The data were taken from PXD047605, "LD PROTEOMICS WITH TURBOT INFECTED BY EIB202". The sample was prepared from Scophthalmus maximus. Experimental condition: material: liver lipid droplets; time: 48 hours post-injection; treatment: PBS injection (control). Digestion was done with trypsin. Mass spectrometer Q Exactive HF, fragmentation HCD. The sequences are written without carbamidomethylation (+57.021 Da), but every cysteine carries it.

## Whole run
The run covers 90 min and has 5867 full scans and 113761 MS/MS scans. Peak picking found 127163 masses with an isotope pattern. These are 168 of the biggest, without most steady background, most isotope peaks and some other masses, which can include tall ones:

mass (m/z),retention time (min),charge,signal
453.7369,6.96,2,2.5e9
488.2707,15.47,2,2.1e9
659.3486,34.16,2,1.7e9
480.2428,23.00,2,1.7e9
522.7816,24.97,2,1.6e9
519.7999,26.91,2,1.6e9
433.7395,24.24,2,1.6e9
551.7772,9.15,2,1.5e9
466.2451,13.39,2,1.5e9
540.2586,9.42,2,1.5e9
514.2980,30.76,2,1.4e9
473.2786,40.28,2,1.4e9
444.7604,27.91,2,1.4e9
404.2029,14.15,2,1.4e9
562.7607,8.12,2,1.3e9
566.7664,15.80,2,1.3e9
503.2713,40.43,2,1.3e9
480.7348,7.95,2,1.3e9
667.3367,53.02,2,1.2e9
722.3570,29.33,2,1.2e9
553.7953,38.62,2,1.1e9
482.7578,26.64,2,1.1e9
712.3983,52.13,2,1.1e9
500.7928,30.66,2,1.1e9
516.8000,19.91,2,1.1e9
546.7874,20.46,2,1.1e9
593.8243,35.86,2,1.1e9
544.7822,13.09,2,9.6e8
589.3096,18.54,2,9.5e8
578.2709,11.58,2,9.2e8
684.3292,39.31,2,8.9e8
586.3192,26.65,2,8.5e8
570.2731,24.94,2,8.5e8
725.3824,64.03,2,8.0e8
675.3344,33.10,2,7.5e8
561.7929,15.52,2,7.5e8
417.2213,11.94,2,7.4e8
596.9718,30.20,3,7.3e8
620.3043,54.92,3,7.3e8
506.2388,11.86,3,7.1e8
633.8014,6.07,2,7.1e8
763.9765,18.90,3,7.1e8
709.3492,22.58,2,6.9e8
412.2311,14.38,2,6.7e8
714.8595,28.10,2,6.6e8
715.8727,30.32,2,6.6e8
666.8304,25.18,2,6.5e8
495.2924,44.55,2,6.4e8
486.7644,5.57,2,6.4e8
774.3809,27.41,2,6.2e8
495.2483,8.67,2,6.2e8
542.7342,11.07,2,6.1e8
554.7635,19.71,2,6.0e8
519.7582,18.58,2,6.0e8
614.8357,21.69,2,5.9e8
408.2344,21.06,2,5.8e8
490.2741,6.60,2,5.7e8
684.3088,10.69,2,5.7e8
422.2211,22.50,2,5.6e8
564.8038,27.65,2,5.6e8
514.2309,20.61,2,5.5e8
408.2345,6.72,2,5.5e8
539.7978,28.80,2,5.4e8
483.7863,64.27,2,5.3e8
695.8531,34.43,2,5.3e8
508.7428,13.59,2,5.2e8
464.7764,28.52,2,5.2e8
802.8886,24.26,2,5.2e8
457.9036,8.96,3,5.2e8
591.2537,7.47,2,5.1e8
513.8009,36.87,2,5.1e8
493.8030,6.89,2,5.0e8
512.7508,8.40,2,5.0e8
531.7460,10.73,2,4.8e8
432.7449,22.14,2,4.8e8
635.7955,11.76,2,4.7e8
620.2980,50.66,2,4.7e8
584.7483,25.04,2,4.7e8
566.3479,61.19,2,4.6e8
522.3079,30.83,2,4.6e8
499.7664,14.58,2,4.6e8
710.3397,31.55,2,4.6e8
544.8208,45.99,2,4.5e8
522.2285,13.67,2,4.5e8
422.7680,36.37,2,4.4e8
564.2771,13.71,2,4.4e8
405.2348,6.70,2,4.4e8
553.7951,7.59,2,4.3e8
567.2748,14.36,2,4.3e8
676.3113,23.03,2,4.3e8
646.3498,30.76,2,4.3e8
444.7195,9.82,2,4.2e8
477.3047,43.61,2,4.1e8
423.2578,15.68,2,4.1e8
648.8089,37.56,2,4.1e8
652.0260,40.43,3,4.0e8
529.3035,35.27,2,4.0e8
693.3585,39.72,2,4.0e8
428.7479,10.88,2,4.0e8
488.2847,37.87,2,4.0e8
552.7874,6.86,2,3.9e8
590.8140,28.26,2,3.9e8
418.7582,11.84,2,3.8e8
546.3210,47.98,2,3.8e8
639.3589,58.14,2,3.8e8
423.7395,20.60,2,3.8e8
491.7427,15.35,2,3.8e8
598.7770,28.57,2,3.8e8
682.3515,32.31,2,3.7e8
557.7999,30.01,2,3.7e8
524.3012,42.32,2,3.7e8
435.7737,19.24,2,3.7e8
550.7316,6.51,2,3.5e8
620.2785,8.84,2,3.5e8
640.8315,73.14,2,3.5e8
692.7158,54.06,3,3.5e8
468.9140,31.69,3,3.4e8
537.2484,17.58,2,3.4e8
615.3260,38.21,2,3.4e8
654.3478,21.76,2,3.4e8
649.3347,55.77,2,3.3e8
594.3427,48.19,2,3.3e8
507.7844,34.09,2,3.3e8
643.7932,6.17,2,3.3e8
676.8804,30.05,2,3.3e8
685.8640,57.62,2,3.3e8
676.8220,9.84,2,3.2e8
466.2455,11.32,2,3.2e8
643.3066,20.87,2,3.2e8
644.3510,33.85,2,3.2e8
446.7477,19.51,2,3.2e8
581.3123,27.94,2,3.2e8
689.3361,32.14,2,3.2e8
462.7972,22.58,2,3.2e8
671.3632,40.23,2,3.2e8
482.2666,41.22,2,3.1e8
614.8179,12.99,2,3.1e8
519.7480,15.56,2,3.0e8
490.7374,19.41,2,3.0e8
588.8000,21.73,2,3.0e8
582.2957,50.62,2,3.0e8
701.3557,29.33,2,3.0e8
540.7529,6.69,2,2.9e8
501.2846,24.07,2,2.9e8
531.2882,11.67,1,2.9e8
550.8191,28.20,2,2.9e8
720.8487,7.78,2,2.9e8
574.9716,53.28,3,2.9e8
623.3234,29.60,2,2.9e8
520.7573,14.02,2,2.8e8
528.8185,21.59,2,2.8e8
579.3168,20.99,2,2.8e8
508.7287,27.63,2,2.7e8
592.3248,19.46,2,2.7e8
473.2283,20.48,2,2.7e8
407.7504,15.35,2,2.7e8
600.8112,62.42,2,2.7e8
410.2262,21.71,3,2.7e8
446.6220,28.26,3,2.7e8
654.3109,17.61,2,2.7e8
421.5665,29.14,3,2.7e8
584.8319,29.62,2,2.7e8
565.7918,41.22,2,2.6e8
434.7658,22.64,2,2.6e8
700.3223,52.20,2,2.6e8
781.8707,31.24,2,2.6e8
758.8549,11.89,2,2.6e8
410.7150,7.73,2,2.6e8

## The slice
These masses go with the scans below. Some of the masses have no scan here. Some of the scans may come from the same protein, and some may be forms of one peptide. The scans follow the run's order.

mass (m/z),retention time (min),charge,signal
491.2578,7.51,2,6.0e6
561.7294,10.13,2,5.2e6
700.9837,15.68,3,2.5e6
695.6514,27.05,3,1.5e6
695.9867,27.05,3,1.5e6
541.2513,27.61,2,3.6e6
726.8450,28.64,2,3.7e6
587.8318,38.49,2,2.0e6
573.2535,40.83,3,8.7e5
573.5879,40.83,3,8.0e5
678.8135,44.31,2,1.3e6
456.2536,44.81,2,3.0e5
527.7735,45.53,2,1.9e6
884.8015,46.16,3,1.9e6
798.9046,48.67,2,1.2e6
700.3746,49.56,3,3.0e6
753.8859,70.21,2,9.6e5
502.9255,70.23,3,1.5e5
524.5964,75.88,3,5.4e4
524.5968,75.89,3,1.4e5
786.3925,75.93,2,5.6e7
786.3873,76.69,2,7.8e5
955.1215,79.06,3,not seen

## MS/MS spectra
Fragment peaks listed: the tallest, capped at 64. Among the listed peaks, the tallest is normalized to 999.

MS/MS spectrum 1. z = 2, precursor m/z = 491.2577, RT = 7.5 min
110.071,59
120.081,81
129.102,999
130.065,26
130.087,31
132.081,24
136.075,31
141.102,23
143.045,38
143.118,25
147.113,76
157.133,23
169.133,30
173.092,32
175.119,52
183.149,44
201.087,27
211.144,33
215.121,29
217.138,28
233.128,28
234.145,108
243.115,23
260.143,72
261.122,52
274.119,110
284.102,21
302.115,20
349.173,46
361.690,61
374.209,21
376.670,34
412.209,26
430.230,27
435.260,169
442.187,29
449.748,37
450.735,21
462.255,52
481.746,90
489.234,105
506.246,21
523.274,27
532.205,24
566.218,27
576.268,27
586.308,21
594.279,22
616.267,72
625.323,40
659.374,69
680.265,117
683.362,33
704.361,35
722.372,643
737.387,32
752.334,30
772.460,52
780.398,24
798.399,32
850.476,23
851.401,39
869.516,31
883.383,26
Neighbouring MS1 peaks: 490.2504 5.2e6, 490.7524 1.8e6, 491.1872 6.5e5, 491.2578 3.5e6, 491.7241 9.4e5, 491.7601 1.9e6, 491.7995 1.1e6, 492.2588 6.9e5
Fragment assignments:
y1 +K: 147.11
y2 +S: 234.15
y3 +D: 349.17
y4 +L: 462.26
y5 +Y: 625.32
y6 +P: 722.37
y6 2+: 361.69
y7 +K: 850.48
b2 +MK: 260.14
y1-H2O: 129.10
y1-NH3: 130.09
y6-H2O: 704.36
b2-NH3: 243.12
PYL internal: 374.21
PYLD internal: 489.23
PYLDS internal: 576.27
imm(Y): 136.08
Interpretation: MKPYLDSK
Reliability: very strong

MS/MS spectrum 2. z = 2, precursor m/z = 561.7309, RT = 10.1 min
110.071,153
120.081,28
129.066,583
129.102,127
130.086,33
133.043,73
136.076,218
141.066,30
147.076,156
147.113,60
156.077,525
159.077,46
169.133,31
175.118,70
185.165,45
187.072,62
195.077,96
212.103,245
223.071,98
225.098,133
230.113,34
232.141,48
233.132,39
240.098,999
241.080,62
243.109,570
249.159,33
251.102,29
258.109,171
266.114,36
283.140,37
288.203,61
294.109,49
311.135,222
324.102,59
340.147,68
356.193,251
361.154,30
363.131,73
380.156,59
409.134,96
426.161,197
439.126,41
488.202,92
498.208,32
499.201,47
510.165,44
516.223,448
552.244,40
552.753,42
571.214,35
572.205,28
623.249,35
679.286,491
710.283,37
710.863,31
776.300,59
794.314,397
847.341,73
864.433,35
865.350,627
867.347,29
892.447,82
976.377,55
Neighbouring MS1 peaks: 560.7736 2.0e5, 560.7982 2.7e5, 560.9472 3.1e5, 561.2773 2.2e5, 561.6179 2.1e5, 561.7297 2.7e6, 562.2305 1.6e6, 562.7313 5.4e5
Fragment assignments:
y1 +H: 156.08
y2 +S: 243.11
y3 +L: 356.19
y4 +C: 516.22
y5 +Y: 679.29
y5 2+: 340.15
y6 +D: 794.31
y7 +A: 865.35
b2 +EQ: 258.11
y2-H2O: 225.10
y4-H2O: 498.21
y6-H2O: 776.30
y7-H2O: 847.34
y8-NH3: 976.38
y8-H2O 2+: 488.20
b2-H2O: 240.10
b2-NH3: 241.08
b3-H2O: 311.14
b4-H2O: 426.16
a2: 230.11
AD-CO internal: 159.08
AD internal: 187.07
YC internal: 324.10
CLS internal: 361.15
DYC internal: 439.13
ADYC internal: 510.17
imm(H): 110.07
imm(C(cam)): 133.04
imm(Y): 136.08
Interpretation: EQADYCLSH
Reliability: very strong

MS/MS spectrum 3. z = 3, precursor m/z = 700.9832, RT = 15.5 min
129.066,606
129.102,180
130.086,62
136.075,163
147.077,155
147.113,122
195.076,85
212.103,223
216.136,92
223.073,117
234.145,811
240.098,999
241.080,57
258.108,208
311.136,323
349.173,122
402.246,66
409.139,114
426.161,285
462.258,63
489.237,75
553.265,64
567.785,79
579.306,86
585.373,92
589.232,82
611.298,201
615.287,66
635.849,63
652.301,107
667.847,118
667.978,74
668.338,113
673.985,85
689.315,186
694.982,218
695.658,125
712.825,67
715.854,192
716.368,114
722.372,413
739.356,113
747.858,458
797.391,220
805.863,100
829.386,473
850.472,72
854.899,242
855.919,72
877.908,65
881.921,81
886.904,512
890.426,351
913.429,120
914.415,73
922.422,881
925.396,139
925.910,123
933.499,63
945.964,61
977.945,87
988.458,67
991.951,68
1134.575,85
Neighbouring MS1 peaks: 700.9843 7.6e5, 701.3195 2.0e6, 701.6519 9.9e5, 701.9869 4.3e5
Relative to scan 2, this peptide measures about 978.48 Da heavier. Recurring here: scan 2's b2. Shifted by that mass, divided by the ion's charge: scan 2's y1 to 1134.58 (y9 here), y5 2+ to 829.39 (y13 2+ here).
Fragment assignments:
y1 +K: 147.11
y2 +S: 234.15
y3 +D: 349.17
y4 +L: 462.26
y6 +PY: 722.37
y7 +K: 850.47
y9 +HM[Oxidation]: 1134.58
y9 2+: 567.79
y10 2+ +S: 611.30
y11 2+ +L: 667.85
y12 2+ +C: 747.86
y13 2+ +Y: 829.39
y14 2+ +D: 886.90
y15 2+ +A: 922.42
y15 3+: 615.29
b2 +EQ: 258.11
y1-H2O: 129.10
y1-NH3: 130.09
y2-H2O: 216.14
y8-CH4SO: 933.50
y10-CH4SO 2+: 579.31
y12-CH4SO 2+: 715.85
y12-NH3 2+: 739.36
y13-CH4SO 2+: 797.39
y14-CH4SO 2+: 854.90
y14-H2O 2+: 877.91
y15-CH4SO 2+: 890.43
y15-H2O 2+: 913.43
y16-NH3 2+: 977.95
b2-H2O: 240.10
b2-NH3: 241.08
b3-H2O: 311.14
b4-H2O: 426.16
b5-H2O: 589.23
b15-H2O 2+: 925.40
parent-H2O 3+: 694.98
PYLD internal: 489.24
imm(Y): 136.08
Interpretation: EQADYCLSHM[Oxidation]KPYLDSK
Reliability: very strong

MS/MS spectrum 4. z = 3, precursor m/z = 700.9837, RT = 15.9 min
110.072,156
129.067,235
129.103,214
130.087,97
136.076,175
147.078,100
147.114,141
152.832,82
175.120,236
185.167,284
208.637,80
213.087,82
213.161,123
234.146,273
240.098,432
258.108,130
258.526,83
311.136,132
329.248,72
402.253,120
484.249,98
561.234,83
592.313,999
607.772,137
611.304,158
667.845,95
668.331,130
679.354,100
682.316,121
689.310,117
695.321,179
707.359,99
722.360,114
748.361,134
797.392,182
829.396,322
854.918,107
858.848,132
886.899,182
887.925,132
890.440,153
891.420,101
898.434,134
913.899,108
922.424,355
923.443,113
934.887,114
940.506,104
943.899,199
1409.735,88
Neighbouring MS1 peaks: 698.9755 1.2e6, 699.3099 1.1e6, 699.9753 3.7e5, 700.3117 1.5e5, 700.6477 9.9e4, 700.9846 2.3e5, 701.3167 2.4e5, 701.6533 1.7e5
Same precursor as scan 3 and at about the same time. The peaks in common include that scan's b2, y1, y2, y10 2+, y11 2+, y13 2+, y14 2+ and y15 2+.
Fragment assignments:
y1 +K: 147.11
y2 +S: 234.15
y10 2+: 611.30
y11 2+ +L: 667.85
y13 2+ +YC: 829.40
y14 2+ +D: 886.90
y15 2+ +A: 922.42
b2 +EQ: 258.11
y1-H2O: 129.10
y1-NH3: 130.09
y13-CH4SO 2+: 797.39
y15-NH3 2+: 913.90
b2-H2O: 240.10
b3-H2O: 311.14
parent-NH3 3+: 695.32
imm(H): 110.07
imm(Y): 136.08
Interpretation: EQADYCLSHM[Oxidation]KPYLDSK
Reliability: very strong

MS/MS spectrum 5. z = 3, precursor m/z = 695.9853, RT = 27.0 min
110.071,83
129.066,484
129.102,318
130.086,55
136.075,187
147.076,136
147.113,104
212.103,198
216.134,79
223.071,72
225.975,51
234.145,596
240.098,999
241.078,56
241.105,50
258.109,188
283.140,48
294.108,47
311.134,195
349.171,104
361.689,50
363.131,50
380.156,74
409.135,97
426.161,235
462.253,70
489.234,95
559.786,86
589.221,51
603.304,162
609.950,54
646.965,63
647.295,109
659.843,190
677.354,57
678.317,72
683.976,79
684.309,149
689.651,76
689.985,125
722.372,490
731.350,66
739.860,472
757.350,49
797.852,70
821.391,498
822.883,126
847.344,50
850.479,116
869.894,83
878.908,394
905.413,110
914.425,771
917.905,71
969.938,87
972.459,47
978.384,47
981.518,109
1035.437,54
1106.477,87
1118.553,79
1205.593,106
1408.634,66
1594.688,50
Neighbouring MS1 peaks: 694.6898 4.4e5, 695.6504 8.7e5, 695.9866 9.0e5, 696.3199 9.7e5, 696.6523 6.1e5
Fragment assignments:
y1 +K: 147.11
y2 +S: 234.15
y3 +D: 349.17
y4 +L: 462.25
y6 +PY: 722.37
y6 2+: 361.69
y7 +K: 850.48
y8 +M: 981.52
y9 +H: 1118.55
y9 2+: 559.79
y10 +S: 1205.59
y10 2+: 603.30
y11 2+ +L: 659.84
y12 2+ +C: 739.86
y13 2+ +Y: 821.39
y14 2+ +D: 878.91
y15 2+ +A: 914.43
y15 3+: 609.95
b2 +EQ: 258.11
y1-H2O: 129.10
y1-NH3: 130.09
y2-H2O: 216.13
y12-NH3 2+: 731.35
y14-H2O 2+: 869.89
y15-H2O 2+: 905.41
b2-H2O: 240.10
b2-NH3: 241.08
b3-H2O: 311.13
b4-H2O: 426.16
b5-H2O: 589.22
b15-NH3 2+: 917.91
parent-H2O 3+: 689.65
parent-NH3 3+: 689.99
PYLD internal: 489.23
imm(H): 110.07
imm(Y): 136.08
Interpretation: EQADYCLSHMKPYLDSK isolated at M+1
Reliability: very strong

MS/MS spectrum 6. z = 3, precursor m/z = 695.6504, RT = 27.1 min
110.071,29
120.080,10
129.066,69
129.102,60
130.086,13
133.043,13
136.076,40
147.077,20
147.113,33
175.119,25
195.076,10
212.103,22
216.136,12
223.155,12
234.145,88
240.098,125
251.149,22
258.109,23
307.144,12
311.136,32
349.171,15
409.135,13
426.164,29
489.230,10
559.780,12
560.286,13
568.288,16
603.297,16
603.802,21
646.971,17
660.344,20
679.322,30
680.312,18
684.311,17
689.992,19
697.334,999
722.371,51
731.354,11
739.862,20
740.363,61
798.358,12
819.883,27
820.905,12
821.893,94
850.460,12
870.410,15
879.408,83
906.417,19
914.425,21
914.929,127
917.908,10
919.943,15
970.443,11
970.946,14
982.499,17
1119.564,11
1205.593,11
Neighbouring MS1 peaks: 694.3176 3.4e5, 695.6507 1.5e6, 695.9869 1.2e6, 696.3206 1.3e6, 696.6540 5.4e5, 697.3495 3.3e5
Relative to scan 3, the neutral mass is about 16.00 Da lighter. Recurring here: that scan's b2, y1, y2, y3, y6 and y7. Moved by the same mass, divided by the ion's charge: scan 3's y9 2+ to 559.78, y10 2+ to 603.30, y12 2+ to 739.86, y15 2+ to 914.43.
Fragment assignments:
y1 +K: 147.11
y2 +S: 234.15
y3 +D: 349.17
y6 +PYL: 722.37
y7 +K: 850.46
y9 2+ +HM: 559.78
y10 +S: 1205.59
y10 2+: 603.30
y12 2+ +CL: 739.86
y15 2+ +ADY: 914.43
b2 +EQ: 258.11
y1-H2O: 129.10
y1-NH3: 130.09
y2-H2O: 216.14
y12-NH3 2+: 731.35
b2-H2O: 240.10
b3-H2O: 311.14
b4-H2O: 426.16
b15-NH3 2+: 917.91
PYLD internal: 489.23
imm(H): 110.07
imm(C(cam)): 133.04
imm(Y): 136.08
y9 2+ 13C: 560.29
y10 2+ 13C: 603.80
Interpretation: EQADYCLSHMKPYLDSK
Reliability: very strong

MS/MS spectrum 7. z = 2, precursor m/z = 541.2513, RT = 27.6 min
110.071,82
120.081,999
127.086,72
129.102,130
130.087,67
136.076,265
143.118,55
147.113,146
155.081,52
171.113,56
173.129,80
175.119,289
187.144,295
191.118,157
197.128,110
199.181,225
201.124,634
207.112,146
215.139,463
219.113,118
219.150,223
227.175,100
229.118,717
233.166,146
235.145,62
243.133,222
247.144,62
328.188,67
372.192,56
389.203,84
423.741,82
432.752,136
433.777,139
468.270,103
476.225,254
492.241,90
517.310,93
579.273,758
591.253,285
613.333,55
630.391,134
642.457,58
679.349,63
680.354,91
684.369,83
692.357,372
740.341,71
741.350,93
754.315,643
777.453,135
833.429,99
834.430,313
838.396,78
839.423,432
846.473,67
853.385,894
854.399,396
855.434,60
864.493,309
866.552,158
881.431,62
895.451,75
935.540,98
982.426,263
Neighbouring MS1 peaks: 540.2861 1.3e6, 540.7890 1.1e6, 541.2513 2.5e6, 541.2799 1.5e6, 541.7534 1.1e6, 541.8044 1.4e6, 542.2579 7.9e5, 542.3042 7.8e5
Fragment assignments:
y1 +R: 175.12
y3 +WD: 476.23
y4 +D: 591.25
y5 +Y: 754.32
y6 +V: 853.39
y7 +E: 982.43
b2 +VE: 229.12
b3 +V: 328.19
a2: 201.12
imm(Y): 136.08
Interpretation: VEVYDWDR
Reliability: very strong
Probable co-eluting peptide: ELFISETSR/2 at m/z 541.28, with b2 243.13, y4 492.24, y5 579.27, y6 692.36, y7 839.42

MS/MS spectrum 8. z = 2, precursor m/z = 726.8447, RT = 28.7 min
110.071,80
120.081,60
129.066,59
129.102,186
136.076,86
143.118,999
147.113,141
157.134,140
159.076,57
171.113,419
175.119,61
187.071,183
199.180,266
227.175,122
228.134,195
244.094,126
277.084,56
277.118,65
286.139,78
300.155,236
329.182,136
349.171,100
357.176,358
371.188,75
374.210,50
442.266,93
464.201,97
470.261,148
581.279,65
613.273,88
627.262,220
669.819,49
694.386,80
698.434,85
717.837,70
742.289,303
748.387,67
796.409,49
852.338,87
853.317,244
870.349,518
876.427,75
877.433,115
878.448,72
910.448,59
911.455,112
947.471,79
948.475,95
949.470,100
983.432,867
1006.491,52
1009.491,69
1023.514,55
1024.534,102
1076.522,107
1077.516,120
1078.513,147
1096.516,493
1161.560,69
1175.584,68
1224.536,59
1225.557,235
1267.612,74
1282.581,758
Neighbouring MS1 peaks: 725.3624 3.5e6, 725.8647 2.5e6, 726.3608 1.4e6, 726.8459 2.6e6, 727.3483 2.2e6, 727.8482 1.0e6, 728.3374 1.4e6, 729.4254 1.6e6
Fragment assignments:
y1 +K: 147.11
y3 +SD: 349.17
y4 +D: 464.20
y5 +Y: 627.26
y6 +D: 742.29
y7 +Q: 870.35
y8 +I: 983.43
y9 +I: 1096.52
y10 +E: 1225.56
y11 +G: 1282.58
b2 +AV: 171.11
b3 +G: 228.13
b4 +E: 357.18
b5 +I: 470.26
y1-H2O: 129.10
y7-H2O: 852.34
y7-NH3: 853.32
y9-H2O: 1078.51
a2: 143.12
a4: 329.18
a5: 442.27
parent-H2O 2+: 717.84
GE-CO internal: 159.08
GE internal: 187.07
II-CO internal: 199.18
II internal: 227.18
QD internal: 244.09
VGE internal: 286.14
GEI internal: 300.16
imm(Y): 136.08
Interpretation: AVGEIIQDYDSDK
Reliability: very strong

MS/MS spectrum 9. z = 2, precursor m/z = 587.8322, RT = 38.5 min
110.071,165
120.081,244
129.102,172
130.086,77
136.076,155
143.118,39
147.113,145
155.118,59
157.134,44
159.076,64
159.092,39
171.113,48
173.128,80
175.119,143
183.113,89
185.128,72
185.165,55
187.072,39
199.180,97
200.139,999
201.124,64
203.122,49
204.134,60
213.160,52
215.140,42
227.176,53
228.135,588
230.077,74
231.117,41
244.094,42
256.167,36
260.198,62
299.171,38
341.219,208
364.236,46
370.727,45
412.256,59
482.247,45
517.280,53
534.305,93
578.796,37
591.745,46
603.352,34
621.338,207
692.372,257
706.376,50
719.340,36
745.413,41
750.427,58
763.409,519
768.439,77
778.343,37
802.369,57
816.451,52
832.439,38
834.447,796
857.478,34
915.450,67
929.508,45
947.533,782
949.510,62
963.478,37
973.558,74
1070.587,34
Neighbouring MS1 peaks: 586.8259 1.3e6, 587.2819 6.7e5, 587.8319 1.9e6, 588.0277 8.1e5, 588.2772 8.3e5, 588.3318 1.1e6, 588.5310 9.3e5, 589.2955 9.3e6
Fragment assignments:
y1 +R: 175.12
y4 +PYV: 534.31
y5 +S: 621.34
y6 +A: 692.37
y7 +A: 763.41
y8 +A: 834.45
y9 +L: 947.53
b2 +NI: 228.14
b3 +L: 341.22
b4 +A: 412.26
y4-NH3: 517.28
a2: 200.14
LA-CO internal: 157.13
AS internal: 159.08
LA internal: 185.13
IL-CO internal: 199.18
IL internal: 227.18
LAA internal: 256.17
imm(Y): 136.08
Interpretation: NILAAASPYVR
Reliability: very strong

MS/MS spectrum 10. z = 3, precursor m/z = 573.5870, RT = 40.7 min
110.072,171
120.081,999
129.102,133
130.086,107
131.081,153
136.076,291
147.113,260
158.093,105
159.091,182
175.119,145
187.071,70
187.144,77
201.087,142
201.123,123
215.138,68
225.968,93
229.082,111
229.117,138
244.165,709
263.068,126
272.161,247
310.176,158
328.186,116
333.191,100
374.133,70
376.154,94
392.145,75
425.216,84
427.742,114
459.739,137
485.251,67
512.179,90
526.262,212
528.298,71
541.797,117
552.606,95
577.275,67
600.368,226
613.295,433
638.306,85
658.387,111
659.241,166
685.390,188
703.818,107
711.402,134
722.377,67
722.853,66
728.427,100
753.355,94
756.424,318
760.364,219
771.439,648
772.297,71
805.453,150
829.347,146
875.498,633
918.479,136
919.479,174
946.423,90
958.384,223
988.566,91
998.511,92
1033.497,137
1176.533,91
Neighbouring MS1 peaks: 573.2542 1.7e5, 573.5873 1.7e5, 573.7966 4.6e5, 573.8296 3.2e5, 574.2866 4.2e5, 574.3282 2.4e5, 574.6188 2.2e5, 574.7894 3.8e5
Fragment assignments:
y1 +R: 175.12
y3 +SY: 425.22
y4 +T: 526.26
y5 +S: 613.30
y6 +F: 760.36
y8 +GE: 946.42
b5: 512.18
b6 +F: 659.24
b8 +IG: 829.35
b9 +E: 958.38
y1-NH3: 158.09
imm(H): 110.07
imm(F): 120.08
imm(Y): 136.08
Interpretation: DGSHDFIGEFSTSYR isolated at M+1
Reliability: very strong

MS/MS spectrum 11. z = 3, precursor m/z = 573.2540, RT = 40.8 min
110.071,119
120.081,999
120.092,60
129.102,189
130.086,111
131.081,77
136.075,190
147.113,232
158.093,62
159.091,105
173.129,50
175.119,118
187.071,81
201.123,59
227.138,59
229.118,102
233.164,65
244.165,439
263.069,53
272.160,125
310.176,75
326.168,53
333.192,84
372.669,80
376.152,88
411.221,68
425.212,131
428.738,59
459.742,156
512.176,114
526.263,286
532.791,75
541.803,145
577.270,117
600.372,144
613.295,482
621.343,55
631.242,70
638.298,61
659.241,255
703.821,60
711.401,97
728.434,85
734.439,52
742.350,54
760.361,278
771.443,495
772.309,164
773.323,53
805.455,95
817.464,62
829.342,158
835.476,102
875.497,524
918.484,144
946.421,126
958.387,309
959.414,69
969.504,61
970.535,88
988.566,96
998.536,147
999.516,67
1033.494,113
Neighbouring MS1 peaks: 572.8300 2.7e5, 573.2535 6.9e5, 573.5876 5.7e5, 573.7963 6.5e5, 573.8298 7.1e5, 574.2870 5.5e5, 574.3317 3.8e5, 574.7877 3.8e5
Fragment assignments:
y1 +R: 175.12
y3 +SY: 425.21
y4 +T: 526.26
y5 +S: 613.30
y6 +F: 760.36
y8 +GE: 946.42
b5: 512.18
b6 +F: 659.24
b8 +IG: 829.34
b9 +E: 958.39
b14 2+: 772.31
y1-NH3: 158.09
y6-H2O: 742.35
a6: 631.24
GE internal: 187.07
imm(H): 110.07
imm(F): 120.08
imm(Y): 136.08
Interpretation: DGSHDFIGEFSTSYR
Reliability: very strong

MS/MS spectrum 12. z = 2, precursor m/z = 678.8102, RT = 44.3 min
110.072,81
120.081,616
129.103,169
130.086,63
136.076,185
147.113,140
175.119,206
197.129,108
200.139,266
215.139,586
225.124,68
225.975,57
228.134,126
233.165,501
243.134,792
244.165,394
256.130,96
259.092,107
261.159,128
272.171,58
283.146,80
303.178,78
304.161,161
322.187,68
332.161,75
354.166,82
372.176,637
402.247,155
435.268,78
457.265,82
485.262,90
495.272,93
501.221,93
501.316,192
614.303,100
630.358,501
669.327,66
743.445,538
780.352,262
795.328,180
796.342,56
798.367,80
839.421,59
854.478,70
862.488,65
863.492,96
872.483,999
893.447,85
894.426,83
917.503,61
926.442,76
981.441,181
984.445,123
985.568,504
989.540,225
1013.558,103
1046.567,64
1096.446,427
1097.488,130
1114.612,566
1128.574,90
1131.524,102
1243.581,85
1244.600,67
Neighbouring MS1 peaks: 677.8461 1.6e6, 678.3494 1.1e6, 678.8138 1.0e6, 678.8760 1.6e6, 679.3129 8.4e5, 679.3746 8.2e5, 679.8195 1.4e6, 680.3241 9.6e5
Fragment assignments:
y1 +K: 147.11
y2 +P: 244.17
y6: 795.33
y8 +SV: 981.44
y9 +D: 1096.45
b2 +LF: 261.16
y1-H2O: 129.10
y1-NH3: 130.09
a2: 233.17
imm(F): 120.08
Interpretation: LFDSVECFDPK
Reliability: very strong
Probable co-eluting peptide: LEEIEIEVVQR/2 at m/z 678.87, with y1 175.12, b2 243.13, y2 303.18, b3 372.18, y3 402.25, b4 485.26, y4 501.32, b5 614.30, y5 630.36, y6 743.45, y7 872.48, y8 985.57, y9 1114.61

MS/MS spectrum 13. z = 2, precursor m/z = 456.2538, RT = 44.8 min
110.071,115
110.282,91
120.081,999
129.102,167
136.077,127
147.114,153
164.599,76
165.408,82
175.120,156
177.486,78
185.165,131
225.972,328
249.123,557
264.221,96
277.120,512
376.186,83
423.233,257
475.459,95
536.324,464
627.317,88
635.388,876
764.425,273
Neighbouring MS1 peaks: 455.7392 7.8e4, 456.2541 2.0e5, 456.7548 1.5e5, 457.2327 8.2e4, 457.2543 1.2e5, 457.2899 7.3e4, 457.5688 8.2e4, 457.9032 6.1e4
Fragment assignments:
y1 +R: 175.12
y3 +TF: 423.23
y4 +I: 536.32
y5 +V: 635.39
y6 +E: 764.43
b2 +FE: 277.12
b3 +V: 376.19
a2: 249.12
imm(F): 120.08
Interpretation: FEVITFR
Reliability: very strong

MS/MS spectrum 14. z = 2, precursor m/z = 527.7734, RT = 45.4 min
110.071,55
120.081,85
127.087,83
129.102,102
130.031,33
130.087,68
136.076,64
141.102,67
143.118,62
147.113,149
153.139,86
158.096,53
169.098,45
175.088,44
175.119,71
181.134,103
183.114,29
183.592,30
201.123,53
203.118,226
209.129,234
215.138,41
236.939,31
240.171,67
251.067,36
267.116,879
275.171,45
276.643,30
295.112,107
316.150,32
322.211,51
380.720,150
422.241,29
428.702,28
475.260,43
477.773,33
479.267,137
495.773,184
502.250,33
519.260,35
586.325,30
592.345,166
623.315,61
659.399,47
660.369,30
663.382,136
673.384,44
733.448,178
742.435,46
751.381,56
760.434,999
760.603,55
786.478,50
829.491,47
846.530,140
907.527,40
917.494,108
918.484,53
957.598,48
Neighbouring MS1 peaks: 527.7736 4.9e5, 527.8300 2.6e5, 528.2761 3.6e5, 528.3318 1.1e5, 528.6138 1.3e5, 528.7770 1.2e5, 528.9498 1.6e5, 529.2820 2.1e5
Fragment assignments:
y1 +K: 147.11
y3 +GA: 275.17
y4 +F: 422.24
y5 +G: 479.27
y6 +L: 592.35
y7 +A: 663.38
y8 +P: 760.43
y8 2+: 380.72
b2 +M[Oxidation]F: 295.11
y1-H2O: 129.10
y1-NH3: 130.09
y2-NH3: 201.12
a2: 267.12
parent-CH4SO 2+: 495.77
parent-NH3 2+: 519.26
PA-CO internal: 141.10
PA internal: 169.10
imm(F): 120.08
Interpretation: M[Oxidation]FPALGFGAK
Reliability: very strong

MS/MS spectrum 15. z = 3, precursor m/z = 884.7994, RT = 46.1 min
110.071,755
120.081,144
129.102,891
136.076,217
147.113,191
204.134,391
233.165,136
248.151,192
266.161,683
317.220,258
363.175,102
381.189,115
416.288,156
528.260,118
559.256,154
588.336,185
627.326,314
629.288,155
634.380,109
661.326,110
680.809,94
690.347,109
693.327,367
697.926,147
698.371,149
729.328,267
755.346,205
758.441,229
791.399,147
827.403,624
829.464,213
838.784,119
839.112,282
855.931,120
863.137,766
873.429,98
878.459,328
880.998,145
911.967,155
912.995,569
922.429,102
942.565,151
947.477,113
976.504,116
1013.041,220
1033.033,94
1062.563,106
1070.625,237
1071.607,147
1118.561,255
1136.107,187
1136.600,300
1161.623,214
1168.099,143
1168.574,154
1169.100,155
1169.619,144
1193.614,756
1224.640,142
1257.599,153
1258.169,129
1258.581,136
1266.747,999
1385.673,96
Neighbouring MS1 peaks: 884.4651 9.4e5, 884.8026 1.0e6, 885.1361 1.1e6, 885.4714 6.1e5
Fragment assignments: nothing assigned
Interpretation: not identified

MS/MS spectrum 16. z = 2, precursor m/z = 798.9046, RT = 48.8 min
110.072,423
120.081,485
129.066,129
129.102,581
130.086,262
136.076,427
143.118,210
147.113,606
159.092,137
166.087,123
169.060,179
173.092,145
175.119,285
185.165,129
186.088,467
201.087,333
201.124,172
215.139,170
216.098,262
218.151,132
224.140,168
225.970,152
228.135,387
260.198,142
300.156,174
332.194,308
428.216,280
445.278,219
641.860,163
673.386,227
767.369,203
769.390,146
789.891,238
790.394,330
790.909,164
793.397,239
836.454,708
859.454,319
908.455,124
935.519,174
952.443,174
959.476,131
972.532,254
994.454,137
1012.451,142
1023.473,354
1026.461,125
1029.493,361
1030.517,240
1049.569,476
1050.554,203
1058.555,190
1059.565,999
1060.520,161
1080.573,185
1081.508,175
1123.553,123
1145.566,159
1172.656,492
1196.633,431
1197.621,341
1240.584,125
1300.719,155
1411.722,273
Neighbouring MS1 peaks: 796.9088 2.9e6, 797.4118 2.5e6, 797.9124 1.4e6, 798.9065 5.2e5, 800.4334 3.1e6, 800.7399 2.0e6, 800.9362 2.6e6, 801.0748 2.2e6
Fragment assignments:
y1 +K: 147.11
y2 +A: 218.15
y3 +N: 332.19
y4 +I: 445.28
y6 +EV: 673.39
y7 +Y: 836.45
y8 +V: 935.52
y9 +N: 1049.57
y10 +F: 1196.63
y12 +SQ: 1411.72
b2 +GQ: 186.09
y1-H2O: 129.10
y1-NH3: 130.09
y2-NH3: 201.12
b2-NH3: 169.06
parent-NH3 2+: 790.39
imm(F): 120.08
imm(Y): 136.08
Interpretation: GQSQFNVYEVINAK
Reliability: very strong

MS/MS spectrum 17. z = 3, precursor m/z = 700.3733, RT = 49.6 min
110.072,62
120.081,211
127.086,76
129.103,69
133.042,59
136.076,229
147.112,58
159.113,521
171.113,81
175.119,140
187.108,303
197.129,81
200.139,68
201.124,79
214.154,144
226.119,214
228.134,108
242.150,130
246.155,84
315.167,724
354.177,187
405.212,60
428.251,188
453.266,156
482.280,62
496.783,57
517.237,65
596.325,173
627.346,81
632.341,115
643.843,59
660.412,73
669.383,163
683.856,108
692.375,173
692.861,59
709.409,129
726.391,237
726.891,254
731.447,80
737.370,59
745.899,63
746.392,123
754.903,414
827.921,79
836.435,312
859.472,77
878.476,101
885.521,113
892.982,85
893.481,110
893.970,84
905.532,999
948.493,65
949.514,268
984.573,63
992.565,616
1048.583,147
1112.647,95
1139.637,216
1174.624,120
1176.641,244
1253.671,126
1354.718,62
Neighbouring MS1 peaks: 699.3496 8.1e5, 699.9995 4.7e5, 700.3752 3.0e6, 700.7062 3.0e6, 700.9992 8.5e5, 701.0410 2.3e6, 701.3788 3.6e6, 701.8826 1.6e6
Fragment assignments:
y1 +R: 175.12
y2 +A: 246.16
y4 +HV: 482.28
y5 +N: 596.33
y6 +I: 709.41
y8 +PV: 905.53
y8 2+: 453.27
y9 +S: 992.57
y9 2+: 496.78
y10 +F: 1139.64
y11 +N: 1253.67
y11 2+: 627.35
y12 +T: 1354.72
y13 2+ +P: 726.39
y14 2+ +G: 754.90
y15 2+ +Y: 836.44
y16 2+ +L: 892.98
b2 +SV: 187.11
b3 +Q: 315.17
b4 +L: 428.25
y6-NH3: 692.38
y14-H2O 2+: 745.90
y14-NH3 2+: 746.39
y15-NH3 2+: 827.92
y17-NH3 2+: 948.49
a2: 159.11
VA internal: 171.11
PV internal: 197.13
VQ-CO internal: 200.14
QL-CO internal: 214.15
VQ internal: 228.13
QL internal: 242.15
QLY internal: 405.21
imm(H): 110.07
imm(F): 120.08
imm(Y): 136.08
y13 2+ 13C: 726.89
y16 2+ 13C: 893.48
Interpretation: SVQLYGPTNFSPVINHVAR
Reliability: very strong

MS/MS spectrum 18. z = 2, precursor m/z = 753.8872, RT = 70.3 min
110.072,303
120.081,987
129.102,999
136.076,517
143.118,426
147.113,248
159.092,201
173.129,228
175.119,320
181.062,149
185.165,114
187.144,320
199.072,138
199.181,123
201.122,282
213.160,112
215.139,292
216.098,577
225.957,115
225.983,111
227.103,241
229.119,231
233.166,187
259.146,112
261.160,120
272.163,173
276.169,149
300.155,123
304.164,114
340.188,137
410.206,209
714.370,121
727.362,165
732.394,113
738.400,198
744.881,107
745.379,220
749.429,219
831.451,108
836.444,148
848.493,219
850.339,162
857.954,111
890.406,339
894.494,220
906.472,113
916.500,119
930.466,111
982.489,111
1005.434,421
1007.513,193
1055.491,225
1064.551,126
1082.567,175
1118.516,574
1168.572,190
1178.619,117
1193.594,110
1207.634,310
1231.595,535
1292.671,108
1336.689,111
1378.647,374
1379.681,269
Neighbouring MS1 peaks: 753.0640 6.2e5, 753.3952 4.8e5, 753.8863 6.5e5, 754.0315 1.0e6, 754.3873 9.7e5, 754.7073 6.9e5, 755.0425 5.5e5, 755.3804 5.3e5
Fragment assignments:
y1 +R: 175.12
y2 +E: 304.16
y6: 890.41
y7 +D: 1005.43
y8 +L: 1118.52
y9 +I: 1231.60
y10 +F: 1378.65
b2 +KF: 276.17
b2-NH3: 259.15
parent-H2O 2+: 744.88
parent-NH3 2+: 745.38
imm(F): 120.08
imm(Y): 136.08
Interpretation: KFILDYFFEER
Reliability: very strong

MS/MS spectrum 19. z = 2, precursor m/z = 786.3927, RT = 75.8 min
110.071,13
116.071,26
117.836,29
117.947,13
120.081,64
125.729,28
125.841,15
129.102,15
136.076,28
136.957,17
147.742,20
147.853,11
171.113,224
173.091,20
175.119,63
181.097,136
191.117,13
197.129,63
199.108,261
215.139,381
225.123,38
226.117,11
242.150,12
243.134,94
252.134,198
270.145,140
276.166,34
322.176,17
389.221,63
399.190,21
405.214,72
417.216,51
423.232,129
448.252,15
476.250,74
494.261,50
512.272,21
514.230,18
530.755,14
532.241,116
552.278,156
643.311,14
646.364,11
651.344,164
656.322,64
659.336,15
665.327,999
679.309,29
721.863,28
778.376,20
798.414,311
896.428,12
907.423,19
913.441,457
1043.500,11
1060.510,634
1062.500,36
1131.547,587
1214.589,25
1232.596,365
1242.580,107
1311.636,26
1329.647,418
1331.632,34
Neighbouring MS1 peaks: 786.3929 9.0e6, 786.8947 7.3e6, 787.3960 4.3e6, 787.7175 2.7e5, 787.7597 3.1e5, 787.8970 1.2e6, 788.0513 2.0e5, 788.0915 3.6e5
Fragment assignments:
y1 +R: 175.12
y2 +T: 276.17
y3 +F: 423.23
y4 +E: 552.28
y5 +V: 651.34
y6 +F: 798.41
y7 +D: 913.44
y8 +F: 1060.51
y8 2+: 530.76
y9 +A: 1131.55
y10 +T: 1232.60
y11 +P: 1329.65
y11 2+: 665.33
y12 2+ +L: 721.86
b2 +EL: 243.13
b5 +PTA: 512.27
b6 +F: 659.34
y10-H2O: 1214.59
y11-H2O: 1311.64
y11-H2O 2+: 656.32
b2-H2O: 225.12
b3-H2O: 322.18
b5-H2O: 494.26
a2: 215.14
PT-CO internal: 171.11
TA internal: 173.09
PT-H2O internal: 181.10
PT internal: 199.11
PTA-H2O internal: 252.13
PTA internal: 270.15
PTAF internal: 417.22
PTAFD internal: 532.24
PTAFDF internal: 679.31
imm(F): 120.08
Interpretation: ELPTAFDFVEFTR
Reliability: very strong

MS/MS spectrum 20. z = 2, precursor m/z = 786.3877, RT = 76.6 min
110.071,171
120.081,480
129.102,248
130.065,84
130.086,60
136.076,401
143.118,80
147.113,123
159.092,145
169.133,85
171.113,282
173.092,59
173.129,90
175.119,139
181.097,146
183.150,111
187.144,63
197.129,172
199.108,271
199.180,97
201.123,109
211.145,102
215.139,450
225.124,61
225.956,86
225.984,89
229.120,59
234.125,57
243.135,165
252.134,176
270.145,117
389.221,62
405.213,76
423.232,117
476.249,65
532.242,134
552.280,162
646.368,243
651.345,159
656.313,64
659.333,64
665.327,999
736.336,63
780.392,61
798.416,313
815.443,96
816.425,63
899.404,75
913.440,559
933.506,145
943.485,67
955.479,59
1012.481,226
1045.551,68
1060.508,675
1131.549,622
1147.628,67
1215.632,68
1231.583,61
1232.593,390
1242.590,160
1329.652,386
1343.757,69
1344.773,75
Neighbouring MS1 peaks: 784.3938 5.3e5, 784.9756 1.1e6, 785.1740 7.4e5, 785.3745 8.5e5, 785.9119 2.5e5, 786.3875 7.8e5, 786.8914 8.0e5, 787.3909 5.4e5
Same precursor as scan 19. The peaks in common include scan 19's y5, y6, y7, y8, y9, y10, y11 and y11 2+.
Fragment assignments:
y1 +R: 175.12
y3 +FT: 423.23
y4 +E: 552.28
y5 +V: 651.35
y6 +F: 798.42
y7 +D: 913.44
y8 +F: 1060.51
y9 +A: 1131.55
y10 +T: 1232.59
y11 +P: 1329.65
y11 2+: 665.33
b2 +EL: 243.14
b6: 659.33
y11-H2O 2+: 656.31
b2-H2O: 225.12
a2: 215.14
PT-CO internal: 171.11
TA internal: 173.09
PT-H2O internal: 181.10
LP-CO internal: 183.15
PT internal: 199.11
VE-CO internal: 201.12
LP internal: 211.15
VE internal: 229.12
PTA-H2O internal: 252.13
PTA internal: 270.15
PTAFD internal: 532.24
imm(F): 120.08
Interpretation: ELPTAFDFVEFTR
Reliability: very strong

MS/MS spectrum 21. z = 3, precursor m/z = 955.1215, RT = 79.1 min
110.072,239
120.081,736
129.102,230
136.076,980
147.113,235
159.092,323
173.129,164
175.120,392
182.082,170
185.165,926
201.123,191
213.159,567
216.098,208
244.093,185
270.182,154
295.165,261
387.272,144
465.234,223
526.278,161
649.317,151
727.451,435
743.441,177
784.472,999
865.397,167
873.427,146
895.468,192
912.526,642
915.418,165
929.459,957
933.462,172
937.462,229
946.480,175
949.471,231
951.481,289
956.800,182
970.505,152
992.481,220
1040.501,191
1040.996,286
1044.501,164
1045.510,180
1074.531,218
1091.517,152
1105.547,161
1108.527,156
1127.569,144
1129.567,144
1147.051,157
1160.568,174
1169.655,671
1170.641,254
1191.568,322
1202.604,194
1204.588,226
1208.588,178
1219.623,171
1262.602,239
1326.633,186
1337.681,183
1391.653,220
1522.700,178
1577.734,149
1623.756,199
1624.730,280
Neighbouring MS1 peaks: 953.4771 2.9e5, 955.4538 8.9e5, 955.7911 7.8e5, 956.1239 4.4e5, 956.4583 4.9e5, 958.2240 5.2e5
Fragment assignments:
y1 +K: 147.11
y7: 929.46
y7 2+: 465.23
y8 +D: 1044.50
y9 +F: 1191.57
y10 +A: 1262.60
y11 +E: 1391.65
y12 +M: 1522.70
y13 +T: 1623.76
y17 2+: 1040.50
y20 2+ +NDV: 1204.59
b2 +VL: 213.16
b3 +G: 270.18
b11: 1127.57
y1-H2O: 129.10
a2: 185.17
parent-NH3 3+: 949.47
GGE internal: 244.09
imm(H): 110.07
imm(F): 120.08
imm(W): 159.09
y17 2+ 13C: 1041.00
y8 13C: 1045.51
Interpretation: VLGGENDVTELITMEAFDPHFNTWK
Reliability: very strong

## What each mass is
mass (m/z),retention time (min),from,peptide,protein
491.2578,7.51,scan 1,MKPYLDSK,SPTAN1
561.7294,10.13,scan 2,EQADYCLSH,SPTAN1
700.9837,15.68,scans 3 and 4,EQADYCLSHM[Oxidation]KPYLDSK,SPTAN1
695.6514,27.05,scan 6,EQADYCLSHMKPYLDSK,SPTAN1
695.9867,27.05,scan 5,EQADYCLSHMKPYLDSK isolated at M+1,SPTAN1
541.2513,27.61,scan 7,VEVYDWDR,Copine-8 (A0A2U9B289)
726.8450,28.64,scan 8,AVGEIIQDYDSDK,Copine-8 (A0A2U9B289)
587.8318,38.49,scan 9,NILAAASPYVR,gan
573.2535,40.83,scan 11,DGSHDFIGEFSTSYR,Copine-8 (A0A2U9B289)
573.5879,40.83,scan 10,DGSHDFIGEFSTSYR isolated at M+1,Copine-8 (A0A2U9B289)
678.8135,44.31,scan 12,LFDSVECFDPK,gan
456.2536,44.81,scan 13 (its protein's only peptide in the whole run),FEVITFR,CULT domain-containing protein (A0A2U9BTY1) (rests on one peptide)
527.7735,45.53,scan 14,M[Oxidation]FPALGFGAK,Copine-8 (A0A2U9B289)
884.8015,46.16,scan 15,unknown,-
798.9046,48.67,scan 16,GQSQFNVYEVINAK,Copine-8 (A0A2U9B289)
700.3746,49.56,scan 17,SVQLYGPTNFSPVINHVAR,Copine-8 (A0A2U9B289)
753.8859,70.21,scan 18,KFILDYFFEER,Copine-8 (A0A2U9B289)
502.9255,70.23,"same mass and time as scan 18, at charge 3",KFILDYFFEER,Copine-8 (A0A2U9B289)
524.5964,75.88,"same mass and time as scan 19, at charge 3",ELPTAFDFVEFTR,SPTAN1
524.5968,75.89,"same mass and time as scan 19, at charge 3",ELPTAFDFVEFTR,SPTAN1
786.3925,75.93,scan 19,ELPTAFDFVEFTR,SPTAN1
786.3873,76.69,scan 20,ELPTAFDFVEFTR,SPTAN1
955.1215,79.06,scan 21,VLGGENDVTELITMEAFDPHFNTWK,gan

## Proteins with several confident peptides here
- Scans 1, 2, 3, 4, 5, 6, 19 and 20: 4 peptides of Spectrin alpha chain, non-erythrocytic 1 (SPTAN1, A0A8D3ACM0). These scans cover residues 2466-2482 and 2485-2497 of its 2502 residues.
- Scans 7, 8, 10, 11, 14, 16, 17 and 18: 7 peptides of Copine-8 (SMAX5B_005403, A0A2U9B289). These scans cover residues 83-93, 234-256, 261-274, 349-371 and 409-427 of its 567 residues.
- Scans 9, 12 and 21: 3 peptides of BTB domain-containing protein (gan, A0A8D3CX24). These scans cover residues 49-59, 382-406 and 438-448 of its 601 residues.